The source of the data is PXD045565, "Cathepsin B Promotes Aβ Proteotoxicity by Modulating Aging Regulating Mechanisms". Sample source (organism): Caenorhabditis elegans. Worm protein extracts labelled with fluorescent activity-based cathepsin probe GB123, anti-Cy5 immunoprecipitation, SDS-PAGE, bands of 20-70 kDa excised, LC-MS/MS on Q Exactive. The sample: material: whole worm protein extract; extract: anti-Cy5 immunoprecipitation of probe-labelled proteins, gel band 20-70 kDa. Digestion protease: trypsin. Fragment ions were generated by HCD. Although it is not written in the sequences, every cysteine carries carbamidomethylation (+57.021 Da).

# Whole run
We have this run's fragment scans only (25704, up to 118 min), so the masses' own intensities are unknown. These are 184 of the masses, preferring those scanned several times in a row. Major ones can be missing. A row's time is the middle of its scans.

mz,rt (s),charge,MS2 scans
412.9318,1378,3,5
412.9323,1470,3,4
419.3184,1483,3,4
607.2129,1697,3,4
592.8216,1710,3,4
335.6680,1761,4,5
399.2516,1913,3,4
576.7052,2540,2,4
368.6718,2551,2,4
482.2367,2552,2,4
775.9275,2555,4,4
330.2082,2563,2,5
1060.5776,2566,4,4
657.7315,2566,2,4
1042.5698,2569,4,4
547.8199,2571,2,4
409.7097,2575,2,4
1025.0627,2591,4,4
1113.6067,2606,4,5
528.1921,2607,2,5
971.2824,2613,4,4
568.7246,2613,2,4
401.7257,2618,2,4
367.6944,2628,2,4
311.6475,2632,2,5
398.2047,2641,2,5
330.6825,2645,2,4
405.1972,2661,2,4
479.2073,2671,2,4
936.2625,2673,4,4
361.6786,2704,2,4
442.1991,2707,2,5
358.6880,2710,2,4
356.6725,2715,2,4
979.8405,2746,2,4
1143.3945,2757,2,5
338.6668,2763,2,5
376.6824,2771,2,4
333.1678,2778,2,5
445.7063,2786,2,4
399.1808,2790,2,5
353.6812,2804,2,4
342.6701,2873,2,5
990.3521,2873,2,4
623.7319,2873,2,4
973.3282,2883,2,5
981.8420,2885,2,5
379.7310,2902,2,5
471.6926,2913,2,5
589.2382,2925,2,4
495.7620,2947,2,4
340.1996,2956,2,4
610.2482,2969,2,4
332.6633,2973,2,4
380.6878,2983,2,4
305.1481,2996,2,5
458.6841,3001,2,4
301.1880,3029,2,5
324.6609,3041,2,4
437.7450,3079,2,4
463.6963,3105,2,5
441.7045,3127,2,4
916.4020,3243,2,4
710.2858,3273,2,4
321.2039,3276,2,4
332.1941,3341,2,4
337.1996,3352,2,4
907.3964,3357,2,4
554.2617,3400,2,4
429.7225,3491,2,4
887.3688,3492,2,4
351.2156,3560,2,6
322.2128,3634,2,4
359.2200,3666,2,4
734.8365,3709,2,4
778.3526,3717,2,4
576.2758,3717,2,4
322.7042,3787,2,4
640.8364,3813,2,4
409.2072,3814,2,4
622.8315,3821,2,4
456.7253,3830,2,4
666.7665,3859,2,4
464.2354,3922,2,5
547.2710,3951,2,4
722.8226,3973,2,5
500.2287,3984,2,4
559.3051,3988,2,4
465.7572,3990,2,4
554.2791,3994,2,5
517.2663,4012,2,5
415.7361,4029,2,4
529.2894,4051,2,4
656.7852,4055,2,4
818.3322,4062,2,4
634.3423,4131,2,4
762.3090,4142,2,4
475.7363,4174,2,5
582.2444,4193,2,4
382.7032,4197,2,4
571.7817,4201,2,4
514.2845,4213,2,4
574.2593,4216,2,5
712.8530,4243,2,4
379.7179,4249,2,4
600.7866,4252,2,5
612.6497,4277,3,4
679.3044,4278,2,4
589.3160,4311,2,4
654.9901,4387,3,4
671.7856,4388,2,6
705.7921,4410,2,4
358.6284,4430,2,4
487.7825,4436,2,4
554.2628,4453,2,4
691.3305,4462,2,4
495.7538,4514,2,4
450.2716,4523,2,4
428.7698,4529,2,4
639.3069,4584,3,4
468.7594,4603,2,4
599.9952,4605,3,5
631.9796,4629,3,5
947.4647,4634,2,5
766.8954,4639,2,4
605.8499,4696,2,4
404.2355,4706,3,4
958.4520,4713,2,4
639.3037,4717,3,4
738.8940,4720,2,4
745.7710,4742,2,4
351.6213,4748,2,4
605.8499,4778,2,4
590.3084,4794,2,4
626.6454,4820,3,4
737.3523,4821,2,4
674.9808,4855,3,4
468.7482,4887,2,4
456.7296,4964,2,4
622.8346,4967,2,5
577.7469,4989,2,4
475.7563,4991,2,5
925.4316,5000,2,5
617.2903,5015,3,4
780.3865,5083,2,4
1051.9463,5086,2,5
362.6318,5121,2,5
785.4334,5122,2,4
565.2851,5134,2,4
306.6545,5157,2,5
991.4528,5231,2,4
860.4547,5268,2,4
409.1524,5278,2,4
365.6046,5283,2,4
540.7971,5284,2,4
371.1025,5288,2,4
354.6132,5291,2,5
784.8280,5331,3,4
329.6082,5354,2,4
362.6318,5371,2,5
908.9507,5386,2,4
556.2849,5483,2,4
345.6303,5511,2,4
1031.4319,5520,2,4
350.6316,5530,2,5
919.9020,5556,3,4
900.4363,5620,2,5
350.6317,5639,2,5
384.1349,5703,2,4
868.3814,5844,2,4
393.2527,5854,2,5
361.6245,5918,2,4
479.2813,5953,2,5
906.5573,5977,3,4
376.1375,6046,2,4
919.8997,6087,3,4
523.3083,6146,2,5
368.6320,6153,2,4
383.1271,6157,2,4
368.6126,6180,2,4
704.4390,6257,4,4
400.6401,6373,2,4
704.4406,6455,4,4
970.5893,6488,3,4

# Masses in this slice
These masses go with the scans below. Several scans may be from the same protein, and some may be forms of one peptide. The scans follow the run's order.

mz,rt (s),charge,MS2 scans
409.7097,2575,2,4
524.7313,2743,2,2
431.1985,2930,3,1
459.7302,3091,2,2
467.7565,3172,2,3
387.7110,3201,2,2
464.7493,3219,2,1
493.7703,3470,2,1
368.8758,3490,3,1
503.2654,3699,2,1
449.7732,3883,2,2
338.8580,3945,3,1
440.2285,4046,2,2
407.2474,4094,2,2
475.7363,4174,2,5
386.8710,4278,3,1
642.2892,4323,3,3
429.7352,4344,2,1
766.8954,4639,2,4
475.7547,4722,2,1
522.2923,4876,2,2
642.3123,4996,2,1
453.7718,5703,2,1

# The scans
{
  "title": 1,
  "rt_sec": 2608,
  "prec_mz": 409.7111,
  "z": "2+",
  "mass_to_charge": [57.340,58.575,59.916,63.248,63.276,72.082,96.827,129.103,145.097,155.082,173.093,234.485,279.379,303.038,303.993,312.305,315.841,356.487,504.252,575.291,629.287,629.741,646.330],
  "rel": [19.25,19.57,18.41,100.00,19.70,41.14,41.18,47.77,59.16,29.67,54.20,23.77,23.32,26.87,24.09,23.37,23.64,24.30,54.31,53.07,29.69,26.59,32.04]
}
Rank 1: ATAANASGR (80%)
From: ATP synthase subunit beta, mitochondrial (atp-2, P46561), if the peptide is right
Peak annotations:
145.097	a2+
155.082	b2-H2O+
173.093	b2+
504.252	y5+
575.291	y6+
646.330	y7+

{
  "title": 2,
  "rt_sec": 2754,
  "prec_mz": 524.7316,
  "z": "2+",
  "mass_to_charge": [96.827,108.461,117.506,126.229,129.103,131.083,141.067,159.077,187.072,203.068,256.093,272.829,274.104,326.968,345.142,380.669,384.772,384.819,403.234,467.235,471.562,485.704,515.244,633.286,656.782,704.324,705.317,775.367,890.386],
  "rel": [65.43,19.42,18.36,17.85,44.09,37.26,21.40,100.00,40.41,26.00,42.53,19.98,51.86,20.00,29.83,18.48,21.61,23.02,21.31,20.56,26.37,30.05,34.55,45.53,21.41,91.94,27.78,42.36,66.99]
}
Rank 1: ASDAADDAQGK (90%)
From: Plant Late Embryo Abundant (LEA) related (lea-1, H2FLL1)
Peak annotations:
129.103	y1-H2O+
131.083	a2+
141.067	b2-H2O+
159.077	b2+
187.072	int. DA
203.068	int. SD
256.093	b3-H2O+
274.104	b3+
345.142	b4+
403.234	y4+
633.286	y6+
704.324	y7+
775.367	y8+
890.386	y9+

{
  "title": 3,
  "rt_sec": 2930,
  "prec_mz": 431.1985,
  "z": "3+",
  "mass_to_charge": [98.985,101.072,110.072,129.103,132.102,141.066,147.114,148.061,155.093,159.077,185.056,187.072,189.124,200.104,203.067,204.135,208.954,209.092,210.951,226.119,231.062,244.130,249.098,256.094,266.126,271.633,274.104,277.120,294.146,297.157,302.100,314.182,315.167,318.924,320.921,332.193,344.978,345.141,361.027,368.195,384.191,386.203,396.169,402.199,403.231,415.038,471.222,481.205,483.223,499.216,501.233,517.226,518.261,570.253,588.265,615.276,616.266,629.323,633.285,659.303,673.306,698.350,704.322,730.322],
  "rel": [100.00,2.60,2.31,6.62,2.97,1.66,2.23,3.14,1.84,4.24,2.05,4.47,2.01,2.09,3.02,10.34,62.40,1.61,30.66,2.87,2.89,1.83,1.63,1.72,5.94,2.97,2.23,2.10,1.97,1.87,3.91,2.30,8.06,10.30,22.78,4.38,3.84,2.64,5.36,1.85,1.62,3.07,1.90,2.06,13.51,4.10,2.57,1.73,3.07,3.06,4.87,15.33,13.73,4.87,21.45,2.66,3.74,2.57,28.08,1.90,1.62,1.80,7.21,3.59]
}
Relative to scan 2, this peptide measures about 243.13 Da heavier. Shared peaks include that scan's y4+, y6+ and y7+. Moved by the same mass: that scan's b2+ to 402.199 (b4+ here), b3+ to 517.226 (b5+ here), b4+ to 588.265 (b6+ here).
Rank 1: DKASDAADDAQGK (99%)
From: Plant Late Embryo Abundant (LEA) related (lea-1, H2FLL1)
Peak annotations:
101.072	Imm-Q
129.103	y1-H2O+
147.114	y1+
204.135	y2+
226.119	b2-H2O+
244.130	b2+
256.094	int. ASD-H2O
274.104	int. ASD
297.157	b3-H2O+
302.100	int. ADD
314.182	y3-H2O+
315.167	b3+
332.193	y3+
345.141	int. ASDA
384.191	b4-H2O+
386.203	y4-NH3+
402.199	b4+
403.231	y4+
499.216	b5-H2O+
501.233	y5-NH3+
517.226	b5+
518.261	y5+
570.253	b6-H2O+
588.265	b6+
615.276	y6-H2O+
633.285	y6+
659.303	b7+
704.322	y7+

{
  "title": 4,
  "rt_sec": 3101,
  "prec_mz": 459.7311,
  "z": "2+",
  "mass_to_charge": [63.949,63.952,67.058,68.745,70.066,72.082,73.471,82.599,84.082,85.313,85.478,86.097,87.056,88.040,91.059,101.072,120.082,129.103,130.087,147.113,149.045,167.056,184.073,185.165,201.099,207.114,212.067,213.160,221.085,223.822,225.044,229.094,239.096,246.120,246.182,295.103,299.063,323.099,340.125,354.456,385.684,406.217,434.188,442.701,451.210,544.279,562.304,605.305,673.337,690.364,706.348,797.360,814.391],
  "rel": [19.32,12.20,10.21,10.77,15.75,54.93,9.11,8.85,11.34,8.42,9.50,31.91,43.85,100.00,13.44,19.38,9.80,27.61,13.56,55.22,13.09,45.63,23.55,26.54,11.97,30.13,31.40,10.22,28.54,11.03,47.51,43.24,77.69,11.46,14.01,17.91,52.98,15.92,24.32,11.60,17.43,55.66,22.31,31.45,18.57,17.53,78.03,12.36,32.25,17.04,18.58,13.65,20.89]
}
Rank 1: NNQGVCVK (99%)
From: Follistatin-like domain-containing protein (CELE_Y69H2.3, A0A4V0IMV3)
Peak annotations:
72.082	Imm-V
84.082	Imm-K-NH3
87.056	a1+
101.072	Imm-Q
129.103	y1-H2O+
130.087	y1-NH3+
147.113	y1+
201.099	a2+
212.067	b2-NH3+
229.094	b2+
246.182	y2+
340.125	b3-NH3+
406.217	y3+
451.210	prec-NH3++
562.304	y5+
673.337	y6-NH3+
690.364	y6+

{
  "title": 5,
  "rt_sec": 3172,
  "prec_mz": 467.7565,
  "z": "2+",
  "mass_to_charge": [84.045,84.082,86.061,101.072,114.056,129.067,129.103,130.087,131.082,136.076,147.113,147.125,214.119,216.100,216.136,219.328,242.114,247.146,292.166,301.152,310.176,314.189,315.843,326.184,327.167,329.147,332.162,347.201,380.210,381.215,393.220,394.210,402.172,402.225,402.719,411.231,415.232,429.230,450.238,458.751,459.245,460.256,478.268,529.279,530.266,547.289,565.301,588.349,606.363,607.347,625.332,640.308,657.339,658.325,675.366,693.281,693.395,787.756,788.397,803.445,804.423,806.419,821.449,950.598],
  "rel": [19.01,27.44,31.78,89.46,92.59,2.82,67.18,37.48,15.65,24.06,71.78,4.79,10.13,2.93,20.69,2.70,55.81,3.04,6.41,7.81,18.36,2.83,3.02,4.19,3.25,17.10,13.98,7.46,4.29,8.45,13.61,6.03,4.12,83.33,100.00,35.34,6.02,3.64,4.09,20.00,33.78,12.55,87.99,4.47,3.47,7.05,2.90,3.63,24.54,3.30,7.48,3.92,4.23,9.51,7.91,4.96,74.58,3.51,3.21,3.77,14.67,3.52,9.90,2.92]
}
Rank 1: (ac)-AQSKPAYK (99%)
From: Adenosylhomocysteinase (ahcy-1, P27604)
Peak annotations:
84.045	Imm-Q-NH3
84.082	Imm-K-NH3
86.061	a1+
101.072	Imm-Q
114.056	b1+
129.103	y1-H2O+
130.087	y1-NH3+
136.076	Imm-Y
147.113	y1+
214.119	a2+
216.100	int. QS
216.136	int. SK
242.114	b2+
292.166	y2-H2O+
301.152	a3+
310.176	y2+
329.147	b3+
332.162	int. PAY
347.201	y6++
381.215	y3+
402.225	y7-H2O++
402.719	y7-NH3++
411.231	y7++
458.751	prec-H2O++
459.245	prec-NH3++
460.256	y4-H2O+
478.268	y4+
606.363	y5+
625.332	b6+
693.395	y6+
788.397	b7+
803.445	y7-H2O+
804.423	y7-NH3+
821.449	y7+

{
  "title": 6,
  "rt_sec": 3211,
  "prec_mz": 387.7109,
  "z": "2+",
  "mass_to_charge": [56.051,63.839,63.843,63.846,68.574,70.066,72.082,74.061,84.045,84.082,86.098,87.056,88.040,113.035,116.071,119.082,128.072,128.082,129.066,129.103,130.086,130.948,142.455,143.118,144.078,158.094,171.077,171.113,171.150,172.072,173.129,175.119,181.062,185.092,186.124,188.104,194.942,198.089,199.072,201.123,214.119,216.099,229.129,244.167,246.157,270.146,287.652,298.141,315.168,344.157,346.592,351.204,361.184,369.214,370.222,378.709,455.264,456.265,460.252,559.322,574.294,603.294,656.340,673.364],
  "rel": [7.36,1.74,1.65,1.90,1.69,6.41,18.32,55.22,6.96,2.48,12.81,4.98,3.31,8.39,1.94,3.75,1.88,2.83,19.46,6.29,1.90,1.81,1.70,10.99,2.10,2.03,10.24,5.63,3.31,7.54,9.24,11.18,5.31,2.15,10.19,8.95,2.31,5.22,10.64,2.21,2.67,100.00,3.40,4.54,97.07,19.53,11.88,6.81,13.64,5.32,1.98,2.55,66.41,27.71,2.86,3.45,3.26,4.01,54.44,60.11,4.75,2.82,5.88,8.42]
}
Rank 1: TNVVDAR (99%)
From: Conserved secreted protein (stha-3, Q9XWS6)
Peak annotations:
72.082	Imm-V
74.061	a1+
87.056	Imm-N
88.040	Imm-D
158.094	y1-NH3+
175.119	y1+
186.124	int. NV-CO
188.104	a2+
198.089	b2-H2O+
199.072	b2-NH3+
214.119	int. NV
216.099	b2+
229.129	y2-NH3+
246.157	y2+
298.141	b3-NH3+
315.168	b3+
344.157	y3-NH3+
361.184	y3+
378.709	prec-H2O++
460.252	y4+
559.322	y5+
656.340	y6-NH3+
673.364	y6+

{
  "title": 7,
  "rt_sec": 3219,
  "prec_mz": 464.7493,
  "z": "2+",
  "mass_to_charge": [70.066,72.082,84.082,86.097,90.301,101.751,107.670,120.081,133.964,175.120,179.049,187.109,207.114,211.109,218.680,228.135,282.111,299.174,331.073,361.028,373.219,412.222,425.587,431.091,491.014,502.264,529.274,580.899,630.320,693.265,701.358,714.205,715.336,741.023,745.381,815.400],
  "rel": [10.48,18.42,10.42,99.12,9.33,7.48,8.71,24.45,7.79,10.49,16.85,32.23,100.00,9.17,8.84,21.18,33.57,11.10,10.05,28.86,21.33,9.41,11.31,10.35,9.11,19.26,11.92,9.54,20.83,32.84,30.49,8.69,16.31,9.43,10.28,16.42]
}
Rank 1: QVAEQTPR (45%)
From: RING-type domain-containing protein (CELE_R02E12.12, A0A3B1DR93), if the peptide is right
Peak annotations:
70.066	Imm-P
72.082	Imm-V
175.120	y1+
211.109	b2-NH3+
228.135	b2+
299.174	b3+
373.219	y3+
630.320	y5+
701.358	y6+

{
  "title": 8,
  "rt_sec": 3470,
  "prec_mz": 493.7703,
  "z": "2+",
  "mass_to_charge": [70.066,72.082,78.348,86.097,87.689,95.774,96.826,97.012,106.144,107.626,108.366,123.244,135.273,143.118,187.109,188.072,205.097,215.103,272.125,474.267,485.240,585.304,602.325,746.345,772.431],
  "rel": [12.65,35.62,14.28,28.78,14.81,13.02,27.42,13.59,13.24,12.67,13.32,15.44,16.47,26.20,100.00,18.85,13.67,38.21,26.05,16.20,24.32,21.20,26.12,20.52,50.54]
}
Rank 1: DVGIQAQQK (95%)
From: ADP-ribosylation factor GTPase-activating protein 1 (CELE_K02B12.7, P90904)
Peak annotations:
72.082	Imm-V
86.097	Imm-L/I
187.109	a2+
215.103	b2+
272.125	b3+
474.267	y4+
585.304	y5-NH3+
602.325	y5+
772.431	y7+

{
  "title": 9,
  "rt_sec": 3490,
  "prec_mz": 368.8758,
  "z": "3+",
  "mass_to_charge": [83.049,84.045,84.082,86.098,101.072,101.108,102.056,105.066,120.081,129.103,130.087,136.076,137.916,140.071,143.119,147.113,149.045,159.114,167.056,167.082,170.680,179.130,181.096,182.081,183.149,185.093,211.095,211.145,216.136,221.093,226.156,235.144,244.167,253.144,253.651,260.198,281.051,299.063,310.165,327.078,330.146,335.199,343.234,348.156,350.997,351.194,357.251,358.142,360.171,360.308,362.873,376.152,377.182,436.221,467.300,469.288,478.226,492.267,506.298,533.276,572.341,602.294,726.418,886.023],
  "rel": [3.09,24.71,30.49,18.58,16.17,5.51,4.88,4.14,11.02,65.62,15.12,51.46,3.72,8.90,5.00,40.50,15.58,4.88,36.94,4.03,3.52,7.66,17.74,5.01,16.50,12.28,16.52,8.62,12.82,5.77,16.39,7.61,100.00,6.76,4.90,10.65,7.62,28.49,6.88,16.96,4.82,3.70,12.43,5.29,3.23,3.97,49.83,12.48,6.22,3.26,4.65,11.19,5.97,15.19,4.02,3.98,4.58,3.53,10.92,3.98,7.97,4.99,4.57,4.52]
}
Rank 1: SKYGPSQPLK (99%)
From: Adenosylhomocysteinase (ahcy-1, P27604)
Peak annotations:
84.045	Imm-Q-NH3
84.082	Imm-K-NH3
86.098	Imm-L/I
101.072	Imm-Q
101.108	Imm-K
129.103	y1-H2O+
130.087	y1-NH3+
136.076	Imm-Y
147.113	y1+
179.130	y3++
181.096	b3-H2O++
216.136	b2+
260.198	y2+
335.199	y6++
357.251	y3+
362.873	prec-H2O+++
436.221	b4+
467.300	y4-H2O+
533.276	b5+
572.341	y5+
602.294	b6-H2O+
726.418	y7+

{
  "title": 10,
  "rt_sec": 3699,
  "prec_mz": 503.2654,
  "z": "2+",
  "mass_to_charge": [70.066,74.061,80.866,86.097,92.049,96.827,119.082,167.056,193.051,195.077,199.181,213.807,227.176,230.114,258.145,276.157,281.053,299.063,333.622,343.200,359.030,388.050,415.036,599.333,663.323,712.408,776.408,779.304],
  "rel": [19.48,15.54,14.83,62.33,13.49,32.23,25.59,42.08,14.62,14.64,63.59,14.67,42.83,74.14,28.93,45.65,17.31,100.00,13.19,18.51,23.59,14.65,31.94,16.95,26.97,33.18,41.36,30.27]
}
Rank 1: TQLLNNM(ox)R (25%)
From: Keratin, type I cytoskeletal 10 (KRT10, P13645, Homo sapiens) (or a close relative), a common contaminant, if the peptide is right
Peak annotations:
74.061	a1+
86.097	Imm-L/I
230.114	b2+
343.200	b3+
663.323	y5+
712.408	y6-CH4SO+
776.408	y6+

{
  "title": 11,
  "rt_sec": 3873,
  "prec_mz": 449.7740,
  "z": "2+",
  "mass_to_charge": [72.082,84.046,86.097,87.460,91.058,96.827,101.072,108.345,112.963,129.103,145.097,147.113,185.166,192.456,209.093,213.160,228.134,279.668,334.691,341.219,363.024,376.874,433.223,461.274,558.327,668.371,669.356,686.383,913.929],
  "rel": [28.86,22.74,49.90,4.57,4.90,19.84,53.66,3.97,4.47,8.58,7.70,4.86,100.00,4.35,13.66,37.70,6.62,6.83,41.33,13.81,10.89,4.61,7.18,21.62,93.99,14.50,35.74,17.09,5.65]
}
Rank 1: LVQPGGSLK (98%)
Peak annotations:
72.082	Imm-V
84.046	Imm-Q-NH3
86.097	Imm-L/I
101.072	Imm-Q
129.103	y1-H2O+
147.113	y1+
185.166	a2+
213.160	b2+
228.134	int. VQ
279.668	y6++
334.691	y7-H2O++
341.219	b3+
461.274	y5+
558.327	y6+
668.371	y7-H2O+
669.356	y7-NH3+
686.383	y7+

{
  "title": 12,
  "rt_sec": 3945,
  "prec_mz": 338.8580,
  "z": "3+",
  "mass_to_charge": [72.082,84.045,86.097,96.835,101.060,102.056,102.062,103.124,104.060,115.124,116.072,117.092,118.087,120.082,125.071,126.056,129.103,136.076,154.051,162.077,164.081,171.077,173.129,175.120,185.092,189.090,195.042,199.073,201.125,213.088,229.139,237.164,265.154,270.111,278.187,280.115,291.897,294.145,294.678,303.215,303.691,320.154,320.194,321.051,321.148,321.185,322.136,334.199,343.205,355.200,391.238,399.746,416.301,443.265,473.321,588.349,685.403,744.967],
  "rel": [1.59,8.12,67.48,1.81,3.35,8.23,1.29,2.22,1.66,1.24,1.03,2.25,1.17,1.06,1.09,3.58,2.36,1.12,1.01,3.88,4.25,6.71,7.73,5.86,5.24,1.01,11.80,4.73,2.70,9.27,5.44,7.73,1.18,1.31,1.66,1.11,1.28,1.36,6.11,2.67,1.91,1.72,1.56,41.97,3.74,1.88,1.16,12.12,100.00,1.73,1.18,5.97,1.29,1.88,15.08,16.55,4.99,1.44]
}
Rank 1: ESLPDGIKR (90%)
From: Adenosylhomocysteinase (ahcy-1, P27604)
Peak annotations:
84.045	Imm-E-H2O
86.097	Imm-L/I
102.056	a1+
173.129	int. SL-CO
175.120	y1+
185.092	int. PD-CO
189.090	a2+
199.073	b2-H2O+
201.125	int. SL
213.088	int. PD
229.139	y6+++
237.164	y4++
270.111	int. PDG
294.678	y5++
303.215	y2+
334.199	y6-H2O++
343.205	y6++
391.238	y7-NH3++
399.746	y7++
416.301	y3+
443.265	y8++
473.321	y4+
588.349	y5+
685.403	y6+

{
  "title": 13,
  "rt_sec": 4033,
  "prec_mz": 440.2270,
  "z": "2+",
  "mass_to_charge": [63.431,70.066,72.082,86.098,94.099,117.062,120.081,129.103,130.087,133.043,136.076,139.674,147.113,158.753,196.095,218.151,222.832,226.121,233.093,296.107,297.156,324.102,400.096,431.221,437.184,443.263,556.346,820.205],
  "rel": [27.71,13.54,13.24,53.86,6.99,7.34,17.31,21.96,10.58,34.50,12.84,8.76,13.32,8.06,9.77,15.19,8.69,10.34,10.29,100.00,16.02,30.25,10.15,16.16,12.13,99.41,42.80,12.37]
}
Rank 1: CYLPQAK (85%)
From: BPTI/Kunitz inhibitor domain-containing protein (CELE_K11D12.13, Q4R127)
Peak annotations:
70.066	Imm-P
86.098	Imm-L/I
129.103	y1-H2O+
130.087	y1-NH3+
133.043	a1+
136.076	Imm-Y
147.113	y1+
218.151	y2+
226.121	int. PQ
296.107	a2+
297.156	int. PQA
324.102	b2+
431.221	prec-H2O++
437.184	b3+
443.263	y4+
556.346	y5+

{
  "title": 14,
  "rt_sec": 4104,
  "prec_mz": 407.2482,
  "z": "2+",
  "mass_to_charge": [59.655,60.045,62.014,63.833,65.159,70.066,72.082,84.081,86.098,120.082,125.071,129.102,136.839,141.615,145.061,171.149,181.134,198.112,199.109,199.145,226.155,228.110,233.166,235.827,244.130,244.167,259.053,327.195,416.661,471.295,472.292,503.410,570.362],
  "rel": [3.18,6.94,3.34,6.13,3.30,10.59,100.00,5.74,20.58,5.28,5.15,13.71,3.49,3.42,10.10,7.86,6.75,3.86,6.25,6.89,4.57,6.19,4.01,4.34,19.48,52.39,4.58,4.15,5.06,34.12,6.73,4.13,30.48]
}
Rank 1: SGVVGGIPK (98%)
From: Cathepsin B-like cysteine proteinase 6 (cpr-6, P43510)
Peak annotations:
60.045	a1+
70.066	Imm-P
72.082	Imm-V
84.081	Imm-K-NH3
86.098	Imm-L/I
129.102	y1-H2O+
145.061	b2+
171.149	int. VV-CO
199.145	int. VV
226.155	y2-H2O+
244.130	b3+
244.167	y2+
471.295	y5+
570.362	y6+

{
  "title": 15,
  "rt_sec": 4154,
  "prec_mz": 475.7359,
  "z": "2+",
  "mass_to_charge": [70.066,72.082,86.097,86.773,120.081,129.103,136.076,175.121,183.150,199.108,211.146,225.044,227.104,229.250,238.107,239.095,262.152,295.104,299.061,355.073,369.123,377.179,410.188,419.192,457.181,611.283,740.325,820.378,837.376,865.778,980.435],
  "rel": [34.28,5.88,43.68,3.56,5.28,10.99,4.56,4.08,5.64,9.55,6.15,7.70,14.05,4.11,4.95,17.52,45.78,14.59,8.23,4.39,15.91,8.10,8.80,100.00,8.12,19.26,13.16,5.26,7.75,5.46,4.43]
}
Rank 1: IPESFDSR (99%)
From: Cathepsin B-like cysteine proteinase 6 (cpr-6, P43510)
Peak annotations:
70.066	Imm-P
86.097	Imm-L/I
120.081	Imm-F
175.121	y1+
183.150	a2+
199.108	int. PE-CO
211.146	b2+
227.104	int. PE
262.152	y2+
377.179	y3+
410.188	y7-H2O++
419.192	y7++
611.283	y5+
740.325	y6+
837.376	y7+

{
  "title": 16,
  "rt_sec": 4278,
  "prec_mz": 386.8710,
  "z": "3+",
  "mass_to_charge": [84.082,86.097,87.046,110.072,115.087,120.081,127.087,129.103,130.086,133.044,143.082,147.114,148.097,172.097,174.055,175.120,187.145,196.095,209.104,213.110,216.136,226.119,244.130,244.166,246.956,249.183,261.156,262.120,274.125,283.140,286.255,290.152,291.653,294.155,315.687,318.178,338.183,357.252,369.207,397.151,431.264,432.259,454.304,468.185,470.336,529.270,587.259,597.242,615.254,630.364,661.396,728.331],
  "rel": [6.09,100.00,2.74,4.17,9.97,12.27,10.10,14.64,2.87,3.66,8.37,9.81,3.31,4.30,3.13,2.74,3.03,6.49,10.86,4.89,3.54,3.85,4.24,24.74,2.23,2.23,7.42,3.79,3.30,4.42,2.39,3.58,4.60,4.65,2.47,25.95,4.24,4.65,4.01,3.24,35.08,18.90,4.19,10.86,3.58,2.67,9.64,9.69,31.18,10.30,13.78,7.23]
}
Rank 1: AHSGDFIIGNK (99%)
From: Glutathione S-transferase P 10 (gst-10, Q9N4X8)
Peak annotations:
84.082	Imm-K-NH3
86.097	Imm-L/I
110.072	Imm-H
120.081	Imm-F
129.103	y1-H2O+
130.086	y1-NH3+
147.114	y1+
209.104	b2+
216.136	y4++
244.130	y2-NH3+
261.156	y2+
318.178	y3+
431.264	y4+
468.185	b5+
587.259	a6+
597.242	b6-H2O+
615.254	b6+

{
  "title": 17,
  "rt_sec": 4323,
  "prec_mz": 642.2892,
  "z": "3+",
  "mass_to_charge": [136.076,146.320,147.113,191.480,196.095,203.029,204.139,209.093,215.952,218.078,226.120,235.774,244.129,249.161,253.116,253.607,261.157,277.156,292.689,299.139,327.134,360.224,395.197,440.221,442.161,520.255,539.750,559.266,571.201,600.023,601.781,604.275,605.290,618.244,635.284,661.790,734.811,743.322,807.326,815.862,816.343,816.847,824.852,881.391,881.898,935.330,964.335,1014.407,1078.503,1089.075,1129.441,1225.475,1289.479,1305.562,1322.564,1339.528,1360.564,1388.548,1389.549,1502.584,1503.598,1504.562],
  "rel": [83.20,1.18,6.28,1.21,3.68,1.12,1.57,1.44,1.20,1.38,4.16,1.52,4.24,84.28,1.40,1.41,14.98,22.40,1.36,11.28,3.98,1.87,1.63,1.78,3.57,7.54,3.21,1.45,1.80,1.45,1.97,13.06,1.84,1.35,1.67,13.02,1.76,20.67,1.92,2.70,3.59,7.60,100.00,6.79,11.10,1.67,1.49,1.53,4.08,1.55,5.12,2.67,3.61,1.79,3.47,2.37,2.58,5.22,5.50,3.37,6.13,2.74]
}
Rank 1: YIYYDEGTREDCVNK (99%)
From: Glutathione S-transferase P 10 (gst-10, Q9N4X8)
Peak annotations:
136.076	Imm-Y
147.113	y1+
244.129	y2-NH3+
249.161	a2+
261.157	y2+
277.156	b2+
299.139	int. YY-CO
327.134	int. YY
360.224	y3+
440.221	b3+
442.161	int. YYD
520.255	y4+
539.750	y9++
604.275	y10++
635.284	y5+
661.790	y11++
734.811	y12-NH3++
743.322	y12++
816.343	y13-NH3++
824.852	y13++
881.391	y14++
881.898	y14++ isotope
1078.503	y9+
1305.562	y11-NH3+
1322.564	y11+
1388.548	b11-NH3+
1389.549	b11-NH3+ isotope

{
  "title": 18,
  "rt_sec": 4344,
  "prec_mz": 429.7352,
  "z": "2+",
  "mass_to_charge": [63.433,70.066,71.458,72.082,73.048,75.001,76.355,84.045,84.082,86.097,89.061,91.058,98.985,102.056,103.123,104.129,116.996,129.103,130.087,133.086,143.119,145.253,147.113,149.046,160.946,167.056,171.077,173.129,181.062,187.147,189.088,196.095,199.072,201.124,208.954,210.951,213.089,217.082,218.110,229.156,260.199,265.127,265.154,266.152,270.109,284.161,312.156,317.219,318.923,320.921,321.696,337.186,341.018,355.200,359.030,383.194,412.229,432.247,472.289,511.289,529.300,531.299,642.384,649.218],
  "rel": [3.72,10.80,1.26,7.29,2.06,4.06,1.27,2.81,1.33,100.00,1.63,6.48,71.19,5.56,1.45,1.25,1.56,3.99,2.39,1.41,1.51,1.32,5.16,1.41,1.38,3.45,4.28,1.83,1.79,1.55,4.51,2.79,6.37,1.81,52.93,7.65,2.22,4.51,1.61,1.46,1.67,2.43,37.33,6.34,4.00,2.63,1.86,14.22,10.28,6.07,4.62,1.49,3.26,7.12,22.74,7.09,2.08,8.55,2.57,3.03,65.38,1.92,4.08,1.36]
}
Compared with scan 12, this peptide measures about 156.10 Da lighter. Shifted by that mass: that scan's y2+ to 147.113 (y1+ here), y3+ to 260.199 (y2+ here), y4+ to 317.219 (y3+ here), y5+ to 432.247 (y4+ here), y6+ to 529.300 (y5+ here).
Rank 1: ESLPDGIK (99%)
From: Adenosylhomocysteinase (ahcy-1, P27604)
Peak annotations:
70.066	Imm-P
84.045	Imm-E-H2O
84.082	Imm-K-NH3
86.097	Imm-L/I
102.056	a1+
129.103	y1-H2O+
130.087	y1-NH3+
147.113	y1+
173.129	int. SL-CO
189.088	a2+
199.072	b2-H2O+
201.124	int. SL
213.089	int. PD
217.082	b2+
260.199	y2+
265.154	y5++
270.109	int. PDG
312.156	b3-H2O+
317.219	y3+
321.696	y6++
383.194	int. LPDG
432.247	y4+
511.289	y5-H2O+
529.300	y5+
642.384	y6+

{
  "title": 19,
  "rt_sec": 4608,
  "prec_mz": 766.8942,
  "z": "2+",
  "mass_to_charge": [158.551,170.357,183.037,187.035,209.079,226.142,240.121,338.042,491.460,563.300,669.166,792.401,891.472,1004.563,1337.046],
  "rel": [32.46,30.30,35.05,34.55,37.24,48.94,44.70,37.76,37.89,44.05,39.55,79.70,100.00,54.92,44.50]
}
Rank 1: VDGQEIVQTGAIM(ox)R (90%)
From: Glutathione S-transferase P 10 (gst-10, Q9N4X8)
Peak annotations:
563.300	y5+
792.401	y7+
891.472	y8+
1004.563	y9+

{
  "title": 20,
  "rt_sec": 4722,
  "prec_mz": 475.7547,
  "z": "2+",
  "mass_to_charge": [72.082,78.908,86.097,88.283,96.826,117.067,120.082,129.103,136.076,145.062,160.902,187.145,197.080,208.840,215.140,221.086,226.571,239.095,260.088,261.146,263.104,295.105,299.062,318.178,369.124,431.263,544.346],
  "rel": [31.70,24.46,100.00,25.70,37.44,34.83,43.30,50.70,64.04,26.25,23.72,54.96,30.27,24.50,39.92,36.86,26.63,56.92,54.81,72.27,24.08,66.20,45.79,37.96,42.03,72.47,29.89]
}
Compared with scan 16, the neutral mass is about 208.10 Da lighter. Shared peaks include that scan's y3+ and y4+. Shifted by that mass: scan 16's b5+ to 260.088 (b3+ here).
Rank 1: SGDFIIGNK (99%)
From: Glutathione S-transferase P 10 (gst-10, Q9N4X8)
Peak annotations:
86.097	Imm-L/I
117.067	a2+
120.082	Imm-F
129.103	y1-H2O+
145.062	b2+
260.088	b3+
318.178	y3+
431.263	y4+
544.346	y5+

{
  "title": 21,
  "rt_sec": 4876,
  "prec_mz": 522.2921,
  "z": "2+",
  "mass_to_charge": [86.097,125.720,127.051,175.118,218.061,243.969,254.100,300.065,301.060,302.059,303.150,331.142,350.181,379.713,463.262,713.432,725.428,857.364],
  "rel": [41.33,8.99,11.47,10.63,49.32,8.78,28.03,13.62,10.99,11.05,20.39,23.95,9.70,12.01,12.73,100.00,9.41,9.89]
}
Rank 1: CGIPSQIIR (55%)
From: DUF19 domain-containing protein (CELE_D1086.11, C6KRN4), if the peptide is right
Peak annotations:
86.097	Imm-L/I
175.118	y1+
218.061	b2+
303.150	a3+
331.142	b3+
713.432	y6+

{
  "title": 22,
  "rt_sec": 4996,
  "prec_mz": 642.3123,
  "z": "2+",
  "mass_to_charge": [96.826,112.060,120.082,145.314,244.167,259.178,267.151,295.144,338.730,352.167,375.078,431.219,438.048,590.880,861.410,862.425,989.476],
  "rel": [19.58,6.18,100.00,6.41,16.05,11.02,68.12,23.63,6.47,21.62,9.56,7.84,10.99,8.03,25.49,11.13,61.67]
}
Rank 1: FFGATECINPK (90%)
From: Alcohol dehydrogenase class-3 (adh-5, Q17335)
Peak annotations:
120.082	Imm-F
244.167	y2+
267.151	a2+
295.144	b2+
352.167	b3+
431.219	y7++
861.410	y7+
989.476	y9+

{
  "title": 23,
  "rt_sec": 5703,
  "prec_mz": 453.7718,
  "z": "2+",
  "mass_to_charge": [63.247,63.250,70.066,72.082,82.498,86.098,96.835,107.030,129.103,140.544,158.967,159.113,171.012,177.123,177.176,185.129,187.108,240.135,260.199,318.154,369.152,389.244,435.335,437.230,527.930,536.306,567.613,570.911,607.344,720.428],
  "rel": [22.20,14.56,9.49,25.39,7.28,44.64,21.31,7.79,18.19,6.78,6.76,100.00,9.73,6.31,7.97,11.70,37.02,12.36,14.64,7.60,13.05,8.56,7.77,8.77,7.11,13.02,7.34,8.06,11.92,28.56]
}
Rank 1: SVLAFEKI (98%)
From: Alcohol dehydrogenase class-3 (adh-5, Q17335)
Peak annotations:
72.082	Imm-V
86.098	Imm-L/I
159.113	a2+
185.129	int. LA
187.108	b2+
260.199	y2+
389.244	y3+
536.306	y4+
607.344	y5+
720.428	y6+

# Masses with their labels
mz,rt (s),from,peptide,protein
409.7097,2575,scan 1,ATAANASGR (uncertain),"atp-2, if the peptide is right"
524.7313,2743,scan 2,ASDAADDAQGK,lea-1
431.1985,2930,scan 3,DKASDAADDAQGK,lea-1
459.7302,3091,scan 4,NNQGVCVK,Follistatin-like domain-containing protein (A0A4V0IMV3)
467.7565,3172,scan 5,(ac)-AQSKPAYK,ahcy-1
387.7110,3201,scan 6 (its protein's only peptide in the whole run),TNVVDAR,stha-3 (rests on one peptide)
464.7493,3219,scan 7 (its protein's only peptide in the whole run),QVAEQTPR (only a guess),"RING-type domain-containing protein (A0A3B1DR93), if the peptide is right (rests on one peptide)"
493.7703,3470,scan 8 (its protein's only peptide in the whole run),DVGIQAQQK,ADP-ribosylation factor GTPase-activating protein 1 (P90904) (rests on one peptide)
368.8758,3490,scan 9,SKYGPSQPLK,ahcy-1
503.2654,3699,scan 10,TQLLNNM(ox)R (only a guess),"KRT10 of Homo sapiens (or a close relative), a contaminant, if the peptide is right"
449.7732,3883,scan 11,LVQPGGSLK,-
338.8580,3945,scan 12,ESLPDGIKR,ahcy-1
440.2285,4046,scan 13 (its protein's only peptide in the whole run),CYLPQAK,BPTI/Kunitz inhibitor domain-containing protein (Q4R127) (rests on one peptide)
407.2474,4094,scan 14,SGVVGGIPK,cpr-6
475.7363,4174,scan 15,IPESFDSR,cpr-6
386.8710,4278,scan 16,AHSGDFIIGNK,gst-10
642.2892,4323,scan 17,YIYYDEGTREDCVNK,gst-10
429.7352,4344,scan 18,ESLPDGIK,ahcy-1
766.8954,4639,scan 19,VDGQEIVQTGAIM(ox)R,gst-10
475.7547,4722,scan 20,SGDFIIGNK,gst-10
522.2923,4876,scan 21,CGIPSQIIR (uncertain),"DUF19 domain-containing protein (C6KRN4), if the peptide is right"
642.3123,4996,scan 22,FFGATECINPK,adh-5
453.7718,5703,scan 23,SVLAFEKI,adh-5

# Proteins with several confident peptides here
- Scans 2 and 3: 2 peptides of Plant Late Embryo Abundant (LEA) related (lea-1, H2FLL1). These scans cover residues 487-499 of its 1397 residues.
- Scans 5, 9, 12 and 18: 4 peptides of Adenosylhomocysteinase (ahcy-1, P27604). These scans cover residues 2-9, 38-47 and 199-207 of its 437 residues.
- Scans 14 and 15: 2 peptides of Cathepsin B-like cysteine proteinase 6 (cpr-6, P43510). These scans cover residues 105-112 and 350-358 of its 379 residues.
- Scans 16, 17, 19 and 20: 4 peptides of Glutathione S-transferase P 10 (gst-10, Q9N4X8). These scans cover residues 58-71, 107-121 and 136-146 of its 210 residues.
- Scans 22 and 23: 2 peptides of Alcohol dehydrogenase class-3 (adh-5, Q17335). These scans cover residues 237-247 and 377-384 of its 384 residues.